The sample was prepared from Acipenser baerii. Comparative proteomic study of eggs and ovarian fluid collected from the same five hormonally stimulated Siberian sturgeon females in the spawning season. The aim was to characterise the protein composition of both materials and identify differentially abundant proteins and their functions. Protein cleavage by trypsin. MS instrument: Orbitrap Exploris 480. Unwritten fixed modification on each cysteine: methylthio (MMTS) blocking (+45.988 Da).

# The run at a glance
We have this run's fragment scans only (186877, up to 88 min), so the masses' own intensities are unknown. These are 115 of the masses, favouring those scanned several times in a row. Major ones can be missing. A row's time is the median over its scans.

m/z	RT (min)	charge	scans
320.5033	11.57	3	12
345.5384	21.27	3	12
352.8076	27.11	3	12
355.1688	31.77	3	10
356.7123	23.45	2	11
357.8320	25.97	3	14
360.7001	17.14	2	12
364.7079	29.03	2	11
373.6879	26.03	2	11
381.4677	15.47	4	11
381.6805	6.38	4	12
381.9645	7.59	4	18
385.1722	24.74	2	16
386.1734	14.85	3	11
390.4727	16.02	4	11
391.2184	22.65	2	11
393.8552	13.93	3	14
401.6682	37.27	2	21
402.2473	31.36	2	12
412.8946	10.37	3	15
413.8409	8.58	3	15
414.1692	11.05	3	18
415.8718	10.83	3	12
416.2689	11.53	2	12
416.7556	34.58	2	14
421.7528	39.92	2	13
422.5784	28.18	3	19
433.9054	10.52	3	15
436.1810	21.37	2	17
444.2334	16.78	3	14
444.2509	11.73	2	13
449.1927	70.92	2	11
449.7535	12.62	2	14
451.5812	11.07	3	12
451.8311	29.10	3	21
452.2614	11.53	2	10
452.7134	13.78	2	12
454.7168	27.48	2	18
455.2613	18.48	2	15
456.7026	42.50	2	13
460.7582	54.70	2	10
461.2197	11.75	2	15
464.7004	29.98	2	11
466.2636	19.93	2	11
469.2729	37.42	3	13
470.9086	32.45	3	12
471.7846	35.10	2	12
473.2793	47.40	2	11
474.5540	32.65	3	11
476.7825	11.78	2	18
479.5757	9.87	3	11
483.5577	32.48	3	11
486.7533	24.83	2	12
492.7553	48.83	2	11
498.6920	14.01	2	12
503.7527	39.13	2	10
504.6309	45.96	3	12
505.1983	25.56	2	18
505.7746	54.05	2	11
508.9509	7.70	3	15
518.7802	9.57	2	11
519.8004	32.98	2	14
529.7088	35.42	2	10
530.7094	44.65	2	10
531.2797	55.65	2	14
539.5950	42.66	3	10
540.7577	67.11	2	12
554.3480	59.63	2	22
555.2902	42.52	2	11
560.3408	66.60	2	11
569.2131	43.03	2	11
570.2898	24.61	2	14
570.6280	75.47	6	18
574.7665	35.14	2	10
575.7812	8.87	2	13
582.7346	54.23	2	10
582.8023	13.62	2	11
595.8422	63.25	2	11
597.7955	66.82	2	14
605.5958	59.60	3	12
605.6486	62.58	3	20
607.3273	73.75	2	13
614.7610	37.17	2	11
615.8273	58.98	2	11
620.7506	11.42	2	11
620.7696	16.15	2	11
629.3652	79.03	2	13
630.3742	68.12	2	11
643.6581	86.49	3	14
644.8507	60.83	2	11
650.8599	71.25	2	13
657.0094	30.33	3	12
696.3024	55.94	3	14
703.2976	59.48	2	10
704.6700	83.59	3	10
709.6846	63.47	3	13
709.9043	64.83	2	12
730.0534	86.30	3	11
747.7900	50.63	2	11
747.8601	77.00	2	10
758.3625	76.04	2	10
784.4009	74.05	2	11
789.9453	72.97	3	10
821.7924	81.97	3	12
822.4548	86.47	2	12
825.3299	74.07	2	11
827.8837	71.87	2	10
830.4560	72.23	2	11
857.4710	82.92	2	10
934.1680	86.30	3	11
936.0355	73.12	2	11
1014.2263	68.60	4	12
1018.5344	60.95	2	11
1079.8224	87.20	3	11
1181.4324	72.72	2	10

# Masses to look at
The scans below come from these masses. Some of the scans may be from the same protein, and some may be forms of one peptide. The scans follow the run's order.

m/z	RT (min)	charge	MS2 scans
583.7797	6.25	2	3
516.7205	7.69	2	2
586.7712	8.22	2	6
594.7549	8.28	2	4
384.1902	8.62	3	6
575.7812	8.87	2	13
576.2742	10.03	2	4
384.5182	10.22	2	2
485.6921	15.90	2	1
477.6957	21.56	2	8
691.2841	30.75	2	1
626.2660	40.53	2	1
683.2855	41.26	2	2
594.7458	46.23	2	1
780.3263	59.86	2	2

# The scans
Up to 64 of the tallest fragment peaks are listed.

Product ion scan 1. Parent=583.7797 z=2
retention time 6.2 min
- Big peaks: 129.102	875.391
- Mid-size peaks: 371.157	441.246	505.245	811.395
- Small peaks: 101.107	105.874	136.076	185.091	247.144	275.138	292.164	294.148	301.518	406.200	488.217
Peak assignments:
294.148 y2 +M[Oxidation]K
505.245 y4 +PN
875.391 y8
292.164 b2 +KY
129.102 y1-H2O
441.246 y4-CH4SO
488.217 y4-NH3
811.395 y8-CH4SO
275.138 b2-NH3
101.107 a1
185.091 internal PS
371.157 internal PSAD
136.076 immonium Y
Matches:
1) KYPSADPNM[Oxidation]K - 90%
From: Riboflavin-binding protein (EOD39_6536, A0A444U9V3, Acipenser ruthenus)

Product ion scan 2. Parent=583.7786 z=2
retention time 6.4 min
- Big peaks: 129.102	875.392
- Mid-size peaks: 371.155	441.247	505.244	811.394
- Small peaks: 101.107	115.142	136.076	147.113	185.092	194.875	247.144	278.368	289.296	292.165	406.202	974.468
Same precursor as scan 1 and at about the same time. Shared peaks include that scan's b2, y4 and y8.
Peak assignments:
147.113 y1 +K
505.244 y4 +PNM[Oxidation]
875.392 y8
292.165 b2 +KY
129.102 y1-H2O
441.247 y4-CH4SO
811.394 y8-CH4SO
101.107 a1
371.155 internal PSAD
136.076 immonium Y
Matches:
1) KYPSADPNM[Oxidation]K - 90%
From: Riboflavin-binding protein (EOD39_6536, A0A444U9V3, Acipenser ruthenus)

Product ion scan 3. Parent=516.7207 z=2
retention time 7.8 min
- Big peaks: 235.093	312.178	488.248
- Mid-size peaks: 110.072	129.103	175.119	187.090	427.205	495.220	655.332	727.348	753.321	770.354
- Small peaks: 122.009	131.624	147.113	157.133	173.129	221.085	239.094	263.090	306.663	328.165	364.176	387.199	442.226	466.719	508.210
Peak assignments:
175.119 y1 +R
312.178 y2 +H
427.205 y3 +D
655.332 y5 +GK[Carbamyl]
328.165 y5++
770.354 y6 +D
442.226 y7++ +L
263.090 b2 +CL
753.321 y6-NH3
122.009 a1
235.093 a2
508.210 precursor-NH3++
110.072 immonium H
Matches:
1) CLDGK[Carbamyl]DHR - 90%
From: Riboflavin-binding protein (EOD39_6536, A0A444U9V3, Acipenser ruthenus)

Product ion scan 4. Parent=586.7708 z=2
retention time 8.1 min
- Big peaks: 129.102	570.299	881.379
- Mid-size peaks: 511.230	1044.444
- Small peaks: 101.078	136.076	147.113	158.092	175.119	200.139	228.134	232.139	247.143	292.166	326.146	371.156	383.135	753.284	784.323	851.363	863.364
Peak assignments:
147.113 y1 +K
784.323 y7
881.379 y8 +P
1044.444 y9 +Y
292.166 b2 +KY
129.102 y1-H2O
863.364 y8-H2O
136.076 immonium Y
Matches:
1) KYPSADPNMK, carrying a sodium ion in place of a proton (+21.982 Da) at an undetermined site - 40%
2) none of these - 60%
From: Riboflavin-binding protein (EOD39_6536, A0A444U9V3, Acipenser ruthenus), if the peptide is right

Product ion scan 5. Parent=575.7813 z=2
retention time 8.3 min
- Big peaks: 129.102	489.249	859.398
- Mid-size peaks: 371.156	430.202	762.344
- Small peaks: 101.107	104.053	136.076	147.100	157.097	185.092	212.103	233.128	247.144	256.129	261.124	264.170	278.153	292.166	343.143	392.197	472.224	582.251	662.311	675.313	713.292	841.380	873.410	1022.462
Relative to scan 2, this peptide measures about 15.99 Da lighter. Shared peaks include scan 2's b2. Moved by the same mass: that scan's y4 to 489.249, y8 to 859.398.
Peak assignments:
278.153 y2 +MK
392.197 y3 +N
489.249 y4 +P
675.313 y6 +AD
762.344 y7 +S
859.398 y8 +P
430.202 y8++
1022.462 y9 +Y
292.166 b2 +KY
662.311 b6
873.410 b8 +PN
129.102 y1-H2O
261.124 y2-NH3
472.224 y4-NH3
841.380 y8-H2O
101.107 a1
264.170 a2
157.097 internal PS-CO
185.092 internal PS
212.103 internal PN
256.129 internal PSA
343.143 internal PNM
371.156 internal PSAD
582.251 internal PSADPN
104.053 immonium M
136.076 immonium Y
Matches:
1) KYPSADPNMK - 99%
From: Riboflavin-binding protein (EOD39_6536, A0A444U9V3, Acipenser ruthenus)

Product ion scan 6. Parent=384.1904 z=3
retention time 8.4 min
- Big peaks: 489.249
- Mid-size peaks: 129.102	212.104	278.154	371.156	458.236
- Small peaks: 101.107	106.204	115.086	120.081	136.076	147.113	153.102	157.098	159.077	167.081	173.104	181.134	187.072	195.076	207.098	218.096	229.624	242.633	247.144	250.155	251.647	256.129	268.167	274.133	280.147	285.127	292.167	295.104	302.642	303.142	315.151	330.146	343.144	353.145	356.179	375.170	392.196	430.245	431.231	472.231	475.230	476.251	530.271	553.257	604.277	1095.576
Same neutral mass as scan 5, at another charge and at about the same time. Recurring here: that scan's b2, y2, y3 and y4.
Peak assignments:
147.113 y1 +K
278.154 y2 +M
392.196 y3 +N
489.249 y4 +P
604.277 y5 +D
302.642 y5++
292.167 b2 +KY
476.251 b4 +PS
129.102 y1-H2O
375.170 y3-NH3
458.236 b4-H2O
229.624 b4-H2O++
101.107 a1
159.077 internal SA
187.072 internal AD
212.104 internal PN
256.129 internal PSA
343.144 internal PNM
371.156 internal PSAD
136.076 immonium Y
Matches:
1) KYPSADPNMK - 99%
From: Riboflavin-binding protein (EOD39_6536, A0A444U9V3, Acipenser ruthenus)

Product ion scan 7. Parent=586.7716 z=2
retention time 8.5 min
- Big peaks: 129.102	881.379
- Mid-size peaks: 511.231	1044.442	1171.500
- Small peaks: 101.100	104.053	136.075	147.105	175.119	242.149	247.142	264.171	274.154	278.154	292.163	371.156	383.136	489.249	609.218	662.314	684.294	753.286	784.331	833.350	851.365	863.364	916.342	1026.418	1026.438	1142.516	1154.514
Relative to scan 6, this peptide measures about 21.98 Da heavier. Shared peaks include that scan's b2, y2 and y4.
Peak assignments:
278.154 y2 +MK
489.249 y4 +PN
784.331 y7 +SAD[Cation:Na]
881.379 y8 +P
1044.442 y9 +Y
292.163 b2 +KY
684.294 b6
1026.438 b9 +PNM
129.102 y1-H2O
863.364 y8-H2O
274.154 b2-H2O
264.171 a2
104.053 immonium M
136.075 immonium Y
Matches:
1) KYPSADPNMK + a sodium ion in place of a proton (+21.982 Da) (site open) - 90%
From: Riboflavin-binding protein (EOD39_6536, A0A444U9V3, Acipenser ruthenus)

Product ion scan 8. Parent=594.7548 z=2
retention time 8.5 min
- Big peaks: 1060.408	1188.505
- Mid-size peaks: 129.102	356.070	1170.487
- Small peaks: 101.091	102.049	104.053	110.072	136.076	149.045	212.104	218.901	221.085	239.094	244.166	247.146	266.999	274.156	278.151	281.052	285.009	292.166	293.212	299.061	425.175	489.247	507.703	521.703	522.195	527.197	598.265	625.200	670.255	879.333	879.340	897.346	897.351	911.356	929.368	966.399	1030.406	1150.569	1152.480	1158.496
Against scan 6, this peptide measures about 37.95 Da heavier. Shared peaks include that scan's b2, y2 and y4.
Peak assignments:
278.151 y2 +MK
489.247 y4 +PN
897.346 y8
1060.408 y9 +Y
292.166 b2 +KY
911.356 b8
521.703 b9++ +M
129.102 y1-H2O
625.200 y5-NH3
879.333 y8-H2O
522.195 y9-NH3++
274.156 b2-H2O
1188.505 precursor
104.053 immonium M
136.076 immonium Y
Matches:
1) KYPSADPNMK plus a calcium ion in place of two protons (+37.947 Da), site not determined - 90%
From: Riboflavin-binding protein (EOD39_6536, A0A444U9V3, Acipenser ruthenus)

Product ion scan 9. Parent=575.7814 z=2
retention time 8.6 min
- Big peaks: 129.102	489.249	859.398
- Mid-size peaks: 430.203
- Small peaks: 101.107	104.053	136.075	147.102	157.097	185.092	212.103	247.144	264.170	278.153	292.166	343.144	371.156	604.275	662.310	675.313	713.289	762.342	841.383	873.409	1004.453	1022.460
Same precursor as scan 5 and at about the same time. The peaks in common include that scan's b8, y2, y4, y6, y7, y8, y8++ and y9.
Peak assignments:
278.153 y2 +MK
489.249 y4 +PN
604.275 y5 +D
675.313 y6 +A
762.342 y7 +S
859.398 y8 +P
430.203 y8++
1022.460 y9 +Y
292.166 b2 +KY
662.310 b6
873.409 b8 +PN
1004.453 b9 +M
129.102 y1-H2O
841.383 y8-H2O
101.107 a1
264.170 a2
157.097 internal PS-CO
185.092 internal PS
212.103 internal PN
343.144 internal PNM
371.156 internal PSAD
104.053 immonium M
136.075 immonium Y
Matches:
1) KYPSADPNMK - 99%
From: Riboflavin-binding protein (EOD39_6536, A0A444U9V3, Acipenser ruthenus)

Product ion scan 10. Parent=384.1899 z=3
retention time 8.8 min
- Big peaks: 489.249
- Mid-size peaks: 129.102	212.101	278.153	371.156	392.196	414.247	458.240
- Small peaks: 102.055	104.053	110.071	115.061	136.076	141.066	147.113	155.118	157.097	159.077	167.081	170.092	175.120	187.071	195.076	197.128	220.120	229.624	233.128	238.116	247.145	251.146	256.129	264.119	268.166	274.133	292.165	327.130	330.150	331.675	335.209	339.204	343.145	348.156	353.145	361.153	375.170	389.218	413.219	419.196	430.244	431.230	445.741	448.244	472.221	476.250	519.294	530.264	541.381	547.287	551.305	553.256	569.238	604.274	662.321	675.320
Same neutral mass as scan 5, at another charge and at about the same time. The peaks in common include that scan's b2, y2, y3 and y4.
Peak assignments:
147.113 y1 +K
278.153 y2 +M
392.196 y3 +N
489.249 y4 +P
604.274 y5 +D
292.165 b2 +KY
389.218 b3 +P
476.250 b4 +S
547.287 b5 +A
129.102 y1-H2O
375.170 y3-NH3
472.221 y4-NH3
458.240 b4-H2O
229.624 b4-H2O++
530.264 b5-NH3
519.294 a5
141.066 internal SA-H2O
159.077 internal SA
187.071 internal AD
212.101 internal PN
256.129 internal PSA
327.130 internal DPN
343.145 internal PNM
348.156 internal YPS
371.156 internal PSAD
419.196 internal YPSA
104.053 immonium M
136.076 immonium Y
Matches:
1) KYPSADPNMK - 99%
From: Riboflavin-binding protein (EOD39_6536, A0A444U9V3, Acipenser ruthenus)

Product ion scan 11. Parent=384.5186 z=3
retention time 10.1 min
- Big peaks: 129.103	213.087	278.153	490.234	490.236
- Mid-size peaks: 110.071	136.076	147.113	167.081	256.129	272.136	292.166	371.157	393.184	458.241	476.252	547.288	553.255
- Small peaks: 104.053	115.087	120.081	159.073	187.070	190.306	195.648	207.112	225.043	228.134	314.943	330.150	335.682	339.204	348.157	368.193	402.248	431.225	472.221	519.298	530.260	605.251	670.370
Compared with scan 6, the neutral mass is about 0.98 Da heavier. The peaks in common include scan 6's b2, b4, y1 and y2. Shifted by that mass: scan 6's y3 to 393.184, y4 to 490.234.
Peak assignments:
147.113 y1 +K
278.153 y2 +M
393.184 y3 +N[Deamidated]
490.234 y4 +P
292.166 b2 +KY
476.252 b4 +PS
547.288 b5 +A
129.103 y1-H2O
472.221 y4-H2O
458.241 b4-H2O
530.260 b5-NH3
187.070 internal AD
213.087 internal DP
256.129 internal PSA
348.157 internal YPS
371.157 internal PSAD
104.053 immonium M
136.076 immonium Y
Matches:
1) KYPSADPN[Deamidated]MK - 99%
From: Riboflavin-binding protein (EOD39_6536, A0A444U9V3, Acipenser ruthenus)

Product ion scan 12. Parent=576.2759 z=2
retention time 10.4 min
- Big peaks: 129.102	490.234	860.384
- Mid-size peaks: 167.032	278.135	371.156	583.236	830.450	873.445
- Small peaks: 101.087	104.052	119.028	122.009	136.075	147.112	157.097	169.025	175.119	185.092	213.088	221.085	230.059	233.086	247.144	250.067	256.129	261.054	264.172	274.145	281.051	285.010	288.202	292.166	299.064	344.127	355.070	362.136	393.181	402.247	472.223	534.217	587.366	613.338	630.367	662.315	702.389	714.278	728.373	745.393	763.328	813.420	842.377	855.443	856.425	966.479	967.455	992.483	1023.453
Same neutral mass as scan 11, at another charge and at about the same time. Shared peaks include that scan's b2, y1, y3 and y4.
Peak assignments:
147.112 y1 +K
393.181 y3 +N[Deamidated]M
490.234 y4 +P
763.328 y7 +SAD
860.384 y8 +P
1023.453 y9 +Y
292.166 b2 +KY
274.145 b5++ +PSA
662.315 b6 +D
129.102 y1-H2O
472.223 y4-H2O
842.377 y8-H2O
264.172 a2
256.129 internal PSA
344.127 internal PN[Deamidated]M
371.156 internal PSAD
583.236 internal PSADPN[Deamidated]
104.052 immonium M
136.075 immonium Y
Matches:
1) KYPSADPN[Deamidated]MK - 75%
2) none of these - 25%
From: Riboflavin-binding protein (EOD39_6536, A0A444U9V3, Acipenser ruthenus), if the peptide is right

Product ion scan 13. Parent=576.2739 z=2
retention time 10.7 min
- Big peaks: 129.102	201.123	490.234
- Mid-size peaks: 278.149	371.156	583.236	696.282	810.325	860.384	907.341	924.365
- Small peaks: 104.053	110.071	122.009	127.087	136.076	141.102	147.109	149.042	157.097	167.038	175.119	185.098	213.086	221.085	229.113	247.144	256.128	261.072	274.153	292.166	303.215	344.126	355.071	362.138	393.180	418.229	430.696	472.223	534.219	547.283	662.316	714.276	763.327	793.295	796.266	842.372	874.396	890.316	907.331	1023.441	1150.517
Same neutral mass as scan 11, at another charge. Shared peaks include that scan's b2, b5, y3 and y4.
Peak assignments:
393.180 y3 +N[Deamidated]MK
490.234 y4 +P
763.327 y7 +SAD
860.384 y8 +P
430.696 y8++
1023.441 y9 +Y
292.166 b2 +KY
547.283 b5 +PSA
662.316 b6 +D
874.396 b8 +PN[Deamidated]
129.102 y1-H2O
472.223 y4-H2O
842.372 y8-H2O
274.153 b2-H2O
256.128 internal PSA
344.126 internal PN[Deamidated]M
371.156 internal PSAD
583.236 internal PSADPN[Deamidated]
104.053 immonium M
136.076 immonium Y
Matches:
1) KYPSADPN[Deamidated]MK - 99%
From: Riboflavin-binding protein (EOD39_6536, A0A444U9V3, Acipenser ruthenus)

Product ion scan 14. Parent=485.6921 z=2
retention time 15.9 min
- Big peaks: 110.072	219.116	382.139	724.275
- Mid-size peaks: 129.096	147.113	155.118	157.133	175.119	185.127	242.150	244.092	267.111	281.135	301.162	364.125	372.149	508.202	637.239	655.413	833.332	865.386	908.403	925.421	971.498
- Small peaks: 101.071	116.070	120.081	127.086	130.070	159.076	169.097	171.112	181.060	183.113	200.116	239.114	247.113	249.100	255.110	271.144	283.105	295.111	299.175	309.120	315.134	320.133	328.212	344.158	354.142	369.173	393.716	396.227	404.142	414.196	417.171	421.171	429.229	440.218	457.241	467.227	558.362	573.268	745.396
Peak assignments:
175.119 y1 +R
421.171 y3 +PC
508.202 y4 +S
637.239 y5 +E
724.275 y6 +S
247.113 b2 +M[Oxidation]V
404.142 y3-NH3
183.113 b2-CH4SO
219.116 a2
Matches:
1) M[Oxidation]VSESPCR - 99%
From: a variant or close relative of Riboflavin-binding protein (EOD39_6536, A0A444U9V3, Acipenser ruthenus)

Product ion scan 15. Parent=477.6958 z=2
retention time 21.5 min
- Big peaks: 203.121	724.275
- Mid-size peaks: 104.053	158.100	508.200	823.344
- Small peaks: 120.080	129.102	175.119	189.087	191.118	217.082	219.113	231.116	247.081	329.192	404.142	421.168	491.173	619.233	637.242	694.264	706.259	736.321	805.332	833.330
Compared with scan 14, this peptide measures about 15.99 Da lighter. Recurring here: that scan's y1, y3, y4, y5 and y6. Moved by the same mass: scan 14's b2 to 231.116.
Peak assignments:
175.119 y1 +R
421.168 y3 +PC
508.200 y4 +S
637.242 y5 +E
724.275 y6 +S
823.344 y7 +V
231.116 b2 +MV
404.142 y3-NH3
491.173 y4-NH3
619.233 y5-H2O
706.259 y6-H2O
805.332 y7-H2O
203.121 a2
189.087 internal SE-CO
217.082 internal SE
104.053 immonium M
Matches:
1) MVSESPCR - 99%
From: a variant or close relative of Riboflavin-binding protein (EOD39_6536, A0A444U9V3, Acipenser ruthenus)

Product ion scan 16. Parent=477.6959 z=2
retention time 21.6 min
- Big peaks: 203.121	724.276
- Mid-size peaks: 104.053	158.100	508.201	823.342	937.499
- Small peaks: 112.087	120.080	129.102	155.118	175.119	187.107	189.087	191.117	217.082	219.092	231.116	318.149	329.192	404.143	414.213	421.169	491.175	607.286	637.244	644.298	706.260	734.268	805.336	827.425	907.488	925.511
Same precursor as scan 15 and at about the same time. The peaks in common include that scan's b2, y1, y3, y4, y5, y6 and y7.
Peak assignments:
175.119 y1 +R
421.169 y3 +PC
508.201 y4 +S
637.244 y5 +E
724.276 y6 +S
823.342 y7 +V
231.116 b2 +MV
318.149 b3 +S
404.143 y3-NH3
491.175 y4-NH3
706.260 y6-H2O
805.336 y7-H2O
203.121 a2
187.107 internal VS
189.087 internal SE-CO
217.082 internal SE
104.053 immonium M
112.087 immonium R-NH3
Matches:
1) MVSESPCR - 99%
From: a variant or close relative of Riboflavin-binding protein (EOD39_6536, A0A444U9V3, Acipenser ruthenus)

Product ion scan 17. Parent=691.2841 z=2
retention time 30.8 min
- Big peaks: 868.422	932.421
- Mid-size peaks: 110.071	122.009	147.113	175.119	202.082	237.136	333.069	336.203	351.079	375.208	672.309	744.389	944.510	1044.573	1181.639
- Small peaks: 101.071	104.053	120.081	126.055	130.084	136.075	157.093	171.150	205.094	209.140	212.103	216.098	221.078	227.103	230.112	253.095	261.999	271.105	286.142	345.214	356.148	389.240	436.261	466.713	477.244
Peak assignments:
147.113 y1 +K
932.421 y7
466.713 y7++
202.082 b2 +NS
351.079 b3 +C
130.084 y1-NH3
868.422 y7-CH4SO
333.069 b3-H2O
101.071 immonium Q
104.053 immonium M
136.075 immonium Y
Matches:
1) NSCVPYSQM[Oxidation]YK - 98%
From: a variant or close relative of Riboflavin-binding protein (EOD39_6536, A0A444U9V3, Acipenser ruthenus)

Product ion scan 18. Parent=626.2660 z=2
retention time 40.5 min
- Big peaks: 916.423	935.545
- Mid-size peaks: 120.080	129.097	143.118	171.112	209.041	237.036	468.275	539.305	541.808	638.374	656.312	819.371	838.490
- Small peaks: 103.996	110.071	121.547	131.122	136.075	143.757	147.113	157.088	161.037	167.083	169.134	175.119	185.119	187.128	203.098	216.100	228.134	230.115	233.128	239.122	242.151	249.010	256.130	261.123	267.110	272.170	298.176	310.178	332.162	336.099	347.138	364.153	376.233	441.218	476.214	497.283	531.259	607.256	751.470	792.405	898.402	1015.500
Peak assignments:
147.113 y1 +K
310.178 y2 +Y
441.218 y3 +M
656.312 y5 +SQ
819.371 y6 +Y
916.423 y7 +P
1015.500 y8 +V
237.036 b2 +SC
336.099 b3 +V
898.402 y7-H2O
209.041 a2
347.138 internal SQM
476.214 internal PYSQ
607.256 internal PYSQM
136.075 immonium Y
Matches:
1) SCVPYSQMYK - 99%
From: a variant or close relative of Riboflavin-binding protein (EOD39_6536, A0A444U9V3, Acipenser ruthenus)

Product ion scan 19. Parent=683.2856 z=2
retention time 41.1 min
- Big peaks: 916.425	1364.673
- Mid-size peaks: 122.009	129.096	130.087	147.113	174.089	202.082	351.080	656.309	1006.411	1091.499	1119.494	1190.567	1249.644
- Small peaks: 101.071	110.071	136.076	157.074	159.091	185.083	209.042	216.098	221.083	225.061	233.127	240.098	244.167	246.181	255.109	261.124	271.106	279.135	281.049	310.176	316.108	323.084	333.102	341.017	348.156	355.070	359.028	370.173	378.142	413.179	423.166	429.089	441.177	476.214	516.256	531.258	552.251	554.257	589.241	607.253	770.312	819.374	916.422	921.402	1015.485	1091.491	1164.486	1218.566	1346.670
Against scan 17, the neutral mass is about 16.00 Da lighter. The peaks in common include that scan's b2, b3 and y1. Shifted by that mass: scan 17's y7 to 916.422.
Peak assignments:
147.113 y1 +K
310.176 y2 +Y
656.309 y5 +SQM
819.374 y6 +Y
916.422 y7 +P
1015.485 y8 +V
1164.486 y9 +C
202.082 b2 +NS
351.080 b3 +C
130.087 y1-NH3
552.251 y4-NH3
174.089 a2
323.084 a3
348.156 internal PYS
423.166 internal QMY
476.214 internal PYSQ
607.253 internal PYSQM
101.071 immonium Q
136.076 immonium Y
Matches:
1) NSCVPYSQMYK - 99%
From: a variant or close relative of Riboflavin-binding protein (EOD39_6536, A0A444U9V3, Acipenser ruthenus)

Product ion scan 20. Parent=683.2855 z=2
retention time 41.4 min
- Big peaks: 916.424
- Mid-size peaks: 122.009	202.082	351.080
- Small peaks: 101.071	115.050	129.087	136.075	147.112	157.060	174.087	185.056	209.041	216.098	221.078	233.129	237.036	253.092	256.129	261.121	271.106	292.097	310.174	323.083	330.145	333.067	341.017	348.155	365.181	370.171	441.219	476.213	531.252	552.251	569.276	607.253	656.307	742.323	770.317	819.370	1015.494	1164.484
The same precursor as scan 19 and at about the same time. The peaks in common include that scan's b3, y1, y2, y5, y6, y7, y8 and y9.
Peak assignments:
147.112 y1 +K
310.174 y2 +Y
441.219 y3 +M
569.276 y4 +Q
656.307 y5 +S
819.370 y6 +Y
916.424 y7 +P
1015.494 y8 +V
1164.484 y9 +C
202.082 b2 +NS
351.080 b3 +C
552.251 y4-NH3
185.056 b2-NH3
333.067 b3-H2O
174.087 a2
323.083 a3
209.041 internal SC-CO
216.098 internal SQ
237.036 internal SC
330.145 internal PYS-H2O
348.155 internal PYS
476.213 internal PYSQ
607.253 internal PYSQM
770.317 internal PYSQMY
101.071 immonium Q
136.075 immonium Y
Matches:
1) NSCVPYSQMYK - 99%
From: a variant or close relative of Riboflavin-binding protein (EOD39_6536, A0A444U9V3, Acipenser ruthenus)

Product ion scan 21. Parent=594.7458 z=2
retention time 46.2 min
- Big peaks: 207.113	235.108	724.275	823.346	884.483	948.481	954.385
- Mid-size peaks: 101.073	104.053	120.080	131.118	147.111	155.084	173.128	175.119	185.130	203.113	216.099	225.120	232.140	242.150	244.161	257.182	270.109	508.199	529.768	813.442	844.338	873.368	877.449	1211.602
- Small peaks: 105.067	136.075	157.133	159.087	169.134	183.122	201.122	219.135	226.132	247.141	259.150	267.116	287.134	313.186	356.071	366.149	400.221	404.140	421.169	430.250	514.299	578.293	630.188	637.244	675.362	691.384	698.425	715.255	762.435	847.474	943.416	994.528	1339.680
Against scan 16, the neutral mass is about 234.10 Da heavier. The peaks in common include scan 16's y1, y3, y4, y5, y6 and y7.
Peak assignments:
175.119 y1 +R
421.169 y3 +PC
508.199 y4 +S
637.244 y5 +E
724.275 y6 +S
823.346 y7 +V
954.385 y8 +M
235.108 b2 +SF
366.149 b3 +M
404.140 y3-NH3
207.113 a2
104.053 immonium M
120.080 immonium F
Matches:
1) SFMVSESPCR - 99%
From: a variant or close relative of Riboflavin-binding protein (EOD39_6536, A0A444U9V3, Acipenser ruthenus)

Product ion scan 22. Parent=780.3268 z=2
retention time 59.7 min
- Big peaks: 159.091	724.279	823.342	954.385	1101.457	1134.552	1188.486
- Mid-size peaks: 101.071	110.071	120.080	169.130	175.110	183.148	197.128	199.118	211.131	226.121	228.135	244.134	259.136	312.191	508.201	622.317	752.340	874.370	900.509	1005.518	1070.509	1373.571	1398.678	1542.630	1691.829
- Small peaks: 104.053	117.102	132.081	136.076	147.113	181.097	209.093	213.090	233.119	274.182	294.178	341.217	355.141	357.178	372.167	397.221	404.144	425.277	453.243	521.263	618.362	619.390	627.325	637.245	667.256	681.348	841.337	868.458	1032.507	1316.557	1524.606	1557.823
Compared with scan 21, this peptide measures about 371.16 Da heavier. Shared peaks include scan 21's y4, y5, y6, y7 and y8.
Peak assignments:
508.201 y4
637.245 y5 +E
724.279 y6 +S
823.342 y7 +V
954.385 y8 +M
1101.457 y9 +F
1188.486 y10 +S
1316.557 y11 +Q
1373.571 y12 +G
372.167 b3 +WGQ
404.144 y3-NH3
355.141 b3-NH3
101.071 immonium Q
104.053 immonium M
120.080 immonium F
159.091 immonium W
Matches:
1) WGQSFMVSESPCR - 99%
From: a variant or close relative of Riboflavin-binding protein (EOD39_6536, A0A444U9V3, Acipenser ruthenus)

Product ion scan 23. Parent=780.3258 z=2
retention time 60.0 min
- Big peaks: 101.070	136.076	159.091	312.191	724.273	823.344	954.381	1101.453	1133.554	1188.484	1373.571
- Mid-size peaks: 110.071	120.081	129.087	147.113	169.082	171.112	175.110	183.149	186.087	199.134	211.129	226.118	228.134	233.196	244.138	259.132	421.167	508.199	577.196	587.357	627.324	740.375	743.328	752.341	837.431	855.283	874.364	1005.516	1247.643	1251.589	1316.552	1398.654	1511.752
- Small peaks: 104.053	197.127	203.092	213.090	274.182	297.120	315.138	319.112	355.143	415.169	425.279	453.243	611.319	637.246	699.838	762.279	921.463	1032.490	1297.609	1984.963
The same precursor as scan 22 and at about the same time. Recurring here: scan 22's y5, y6, y7, y8, y9, y10, y11 and y12.
Peak assignments:
421.167 y3 +PCR
508.199 y4 +S
637.246 y5 +E
724.273 y6 +S
823.344 y7 +V
954.381 y8 +M
1101.453 y9 +F
1188.484 y10 +S
1316.552 y11 +Q
1373.571 y12 +G
355.143 b3-NH3
101.070 immonium Q
104.053 immonium M
120.081 immonium F
159.091 immonium W
Matches:
1) WGQSFMVSESPCR - 99%
From: a variant or close relative of Riboflavin-binding protein (EOD39_6536, A0A444U9V3, Acipenser ruthenus)

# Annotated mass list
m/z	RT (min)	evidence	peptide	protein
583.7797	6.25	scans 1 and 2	KYPSADPNM[Oxidation]K	Riboflavin-binding protein (A0A444U9V3)
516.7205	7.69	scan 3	CLDGK[Carbamyl]DHR	Riboflavin-binding protein (A0A444U9V3)
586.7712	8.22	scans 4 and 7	KYPSADPNMK + a sodium ion in place of a proton (+21.982 Da) (site open)	Riboflavin-binding protein (A0A444U9V3)
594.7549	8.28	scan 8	KYPSADPNMK with a calcium ion in place of two protons (+37.947 Da) (unlocalised)	Riboflavin-binding protein (A0A444U9V3)
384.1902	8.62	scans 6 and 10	KYPSADPNMK	Riboflavin-binding protein (A0A444U9V3)
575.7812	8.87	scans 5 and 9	KYPSADPNMK	Riboflavin-binding protein (A0A444U9V3)
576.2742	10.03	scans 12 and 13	KYPSADPN[Deamidated]MK	Riboflavin-binding protein (A0A444U9V3)
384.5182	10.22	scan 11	KYPSADPN[Deamidated]MK	Riboflavin-binding protein (A0A444U9V3)
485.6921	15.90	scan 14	M[Oxidation]VSESPCR	a variant or close relative of Riboflavin-binding protein (A0A444U9V3)
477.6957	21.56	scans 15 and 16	MVSESPCR	a variant or close relative of Riboflavin-binding protein (A0A444U9V3)
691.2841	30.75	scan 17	NSCVPYSQM[Oxidation]YK	a variant or close relative of Riboflavin-binding protein (A0A444U9V3)
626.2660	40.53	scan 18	SCVPYSQMYK	a variant or close relative of Riboflavin-binding protein (A0A444U9V3)
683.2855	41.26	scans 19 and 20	NSCVPYSQMYK	a variant or close relative of Riboflavin-binding protein (A0A444U9V3)
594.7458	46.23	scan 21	SFMVSESPCR	a variant or close relative of Riboflavin-binding protein (A0A444U9V3)
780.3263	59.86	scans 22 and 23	WGQSFMVSESPCR	a variant or close relative of Riboflavin-binding protein (A0A444U9V3)

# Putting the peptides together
- Scans 1, 2, 3, 5, 6, 7, 8, 9, 10, 11, 13, 14, 15, 16, 17, 18, 19, 20, 21, 22 and 23: 7 peptides of Riboflavin-binding protein (EOD39_6536, A0A444U9V3, Acipenser ruthenus) or of its close relatives. Scans 4 and 12 may belong here too.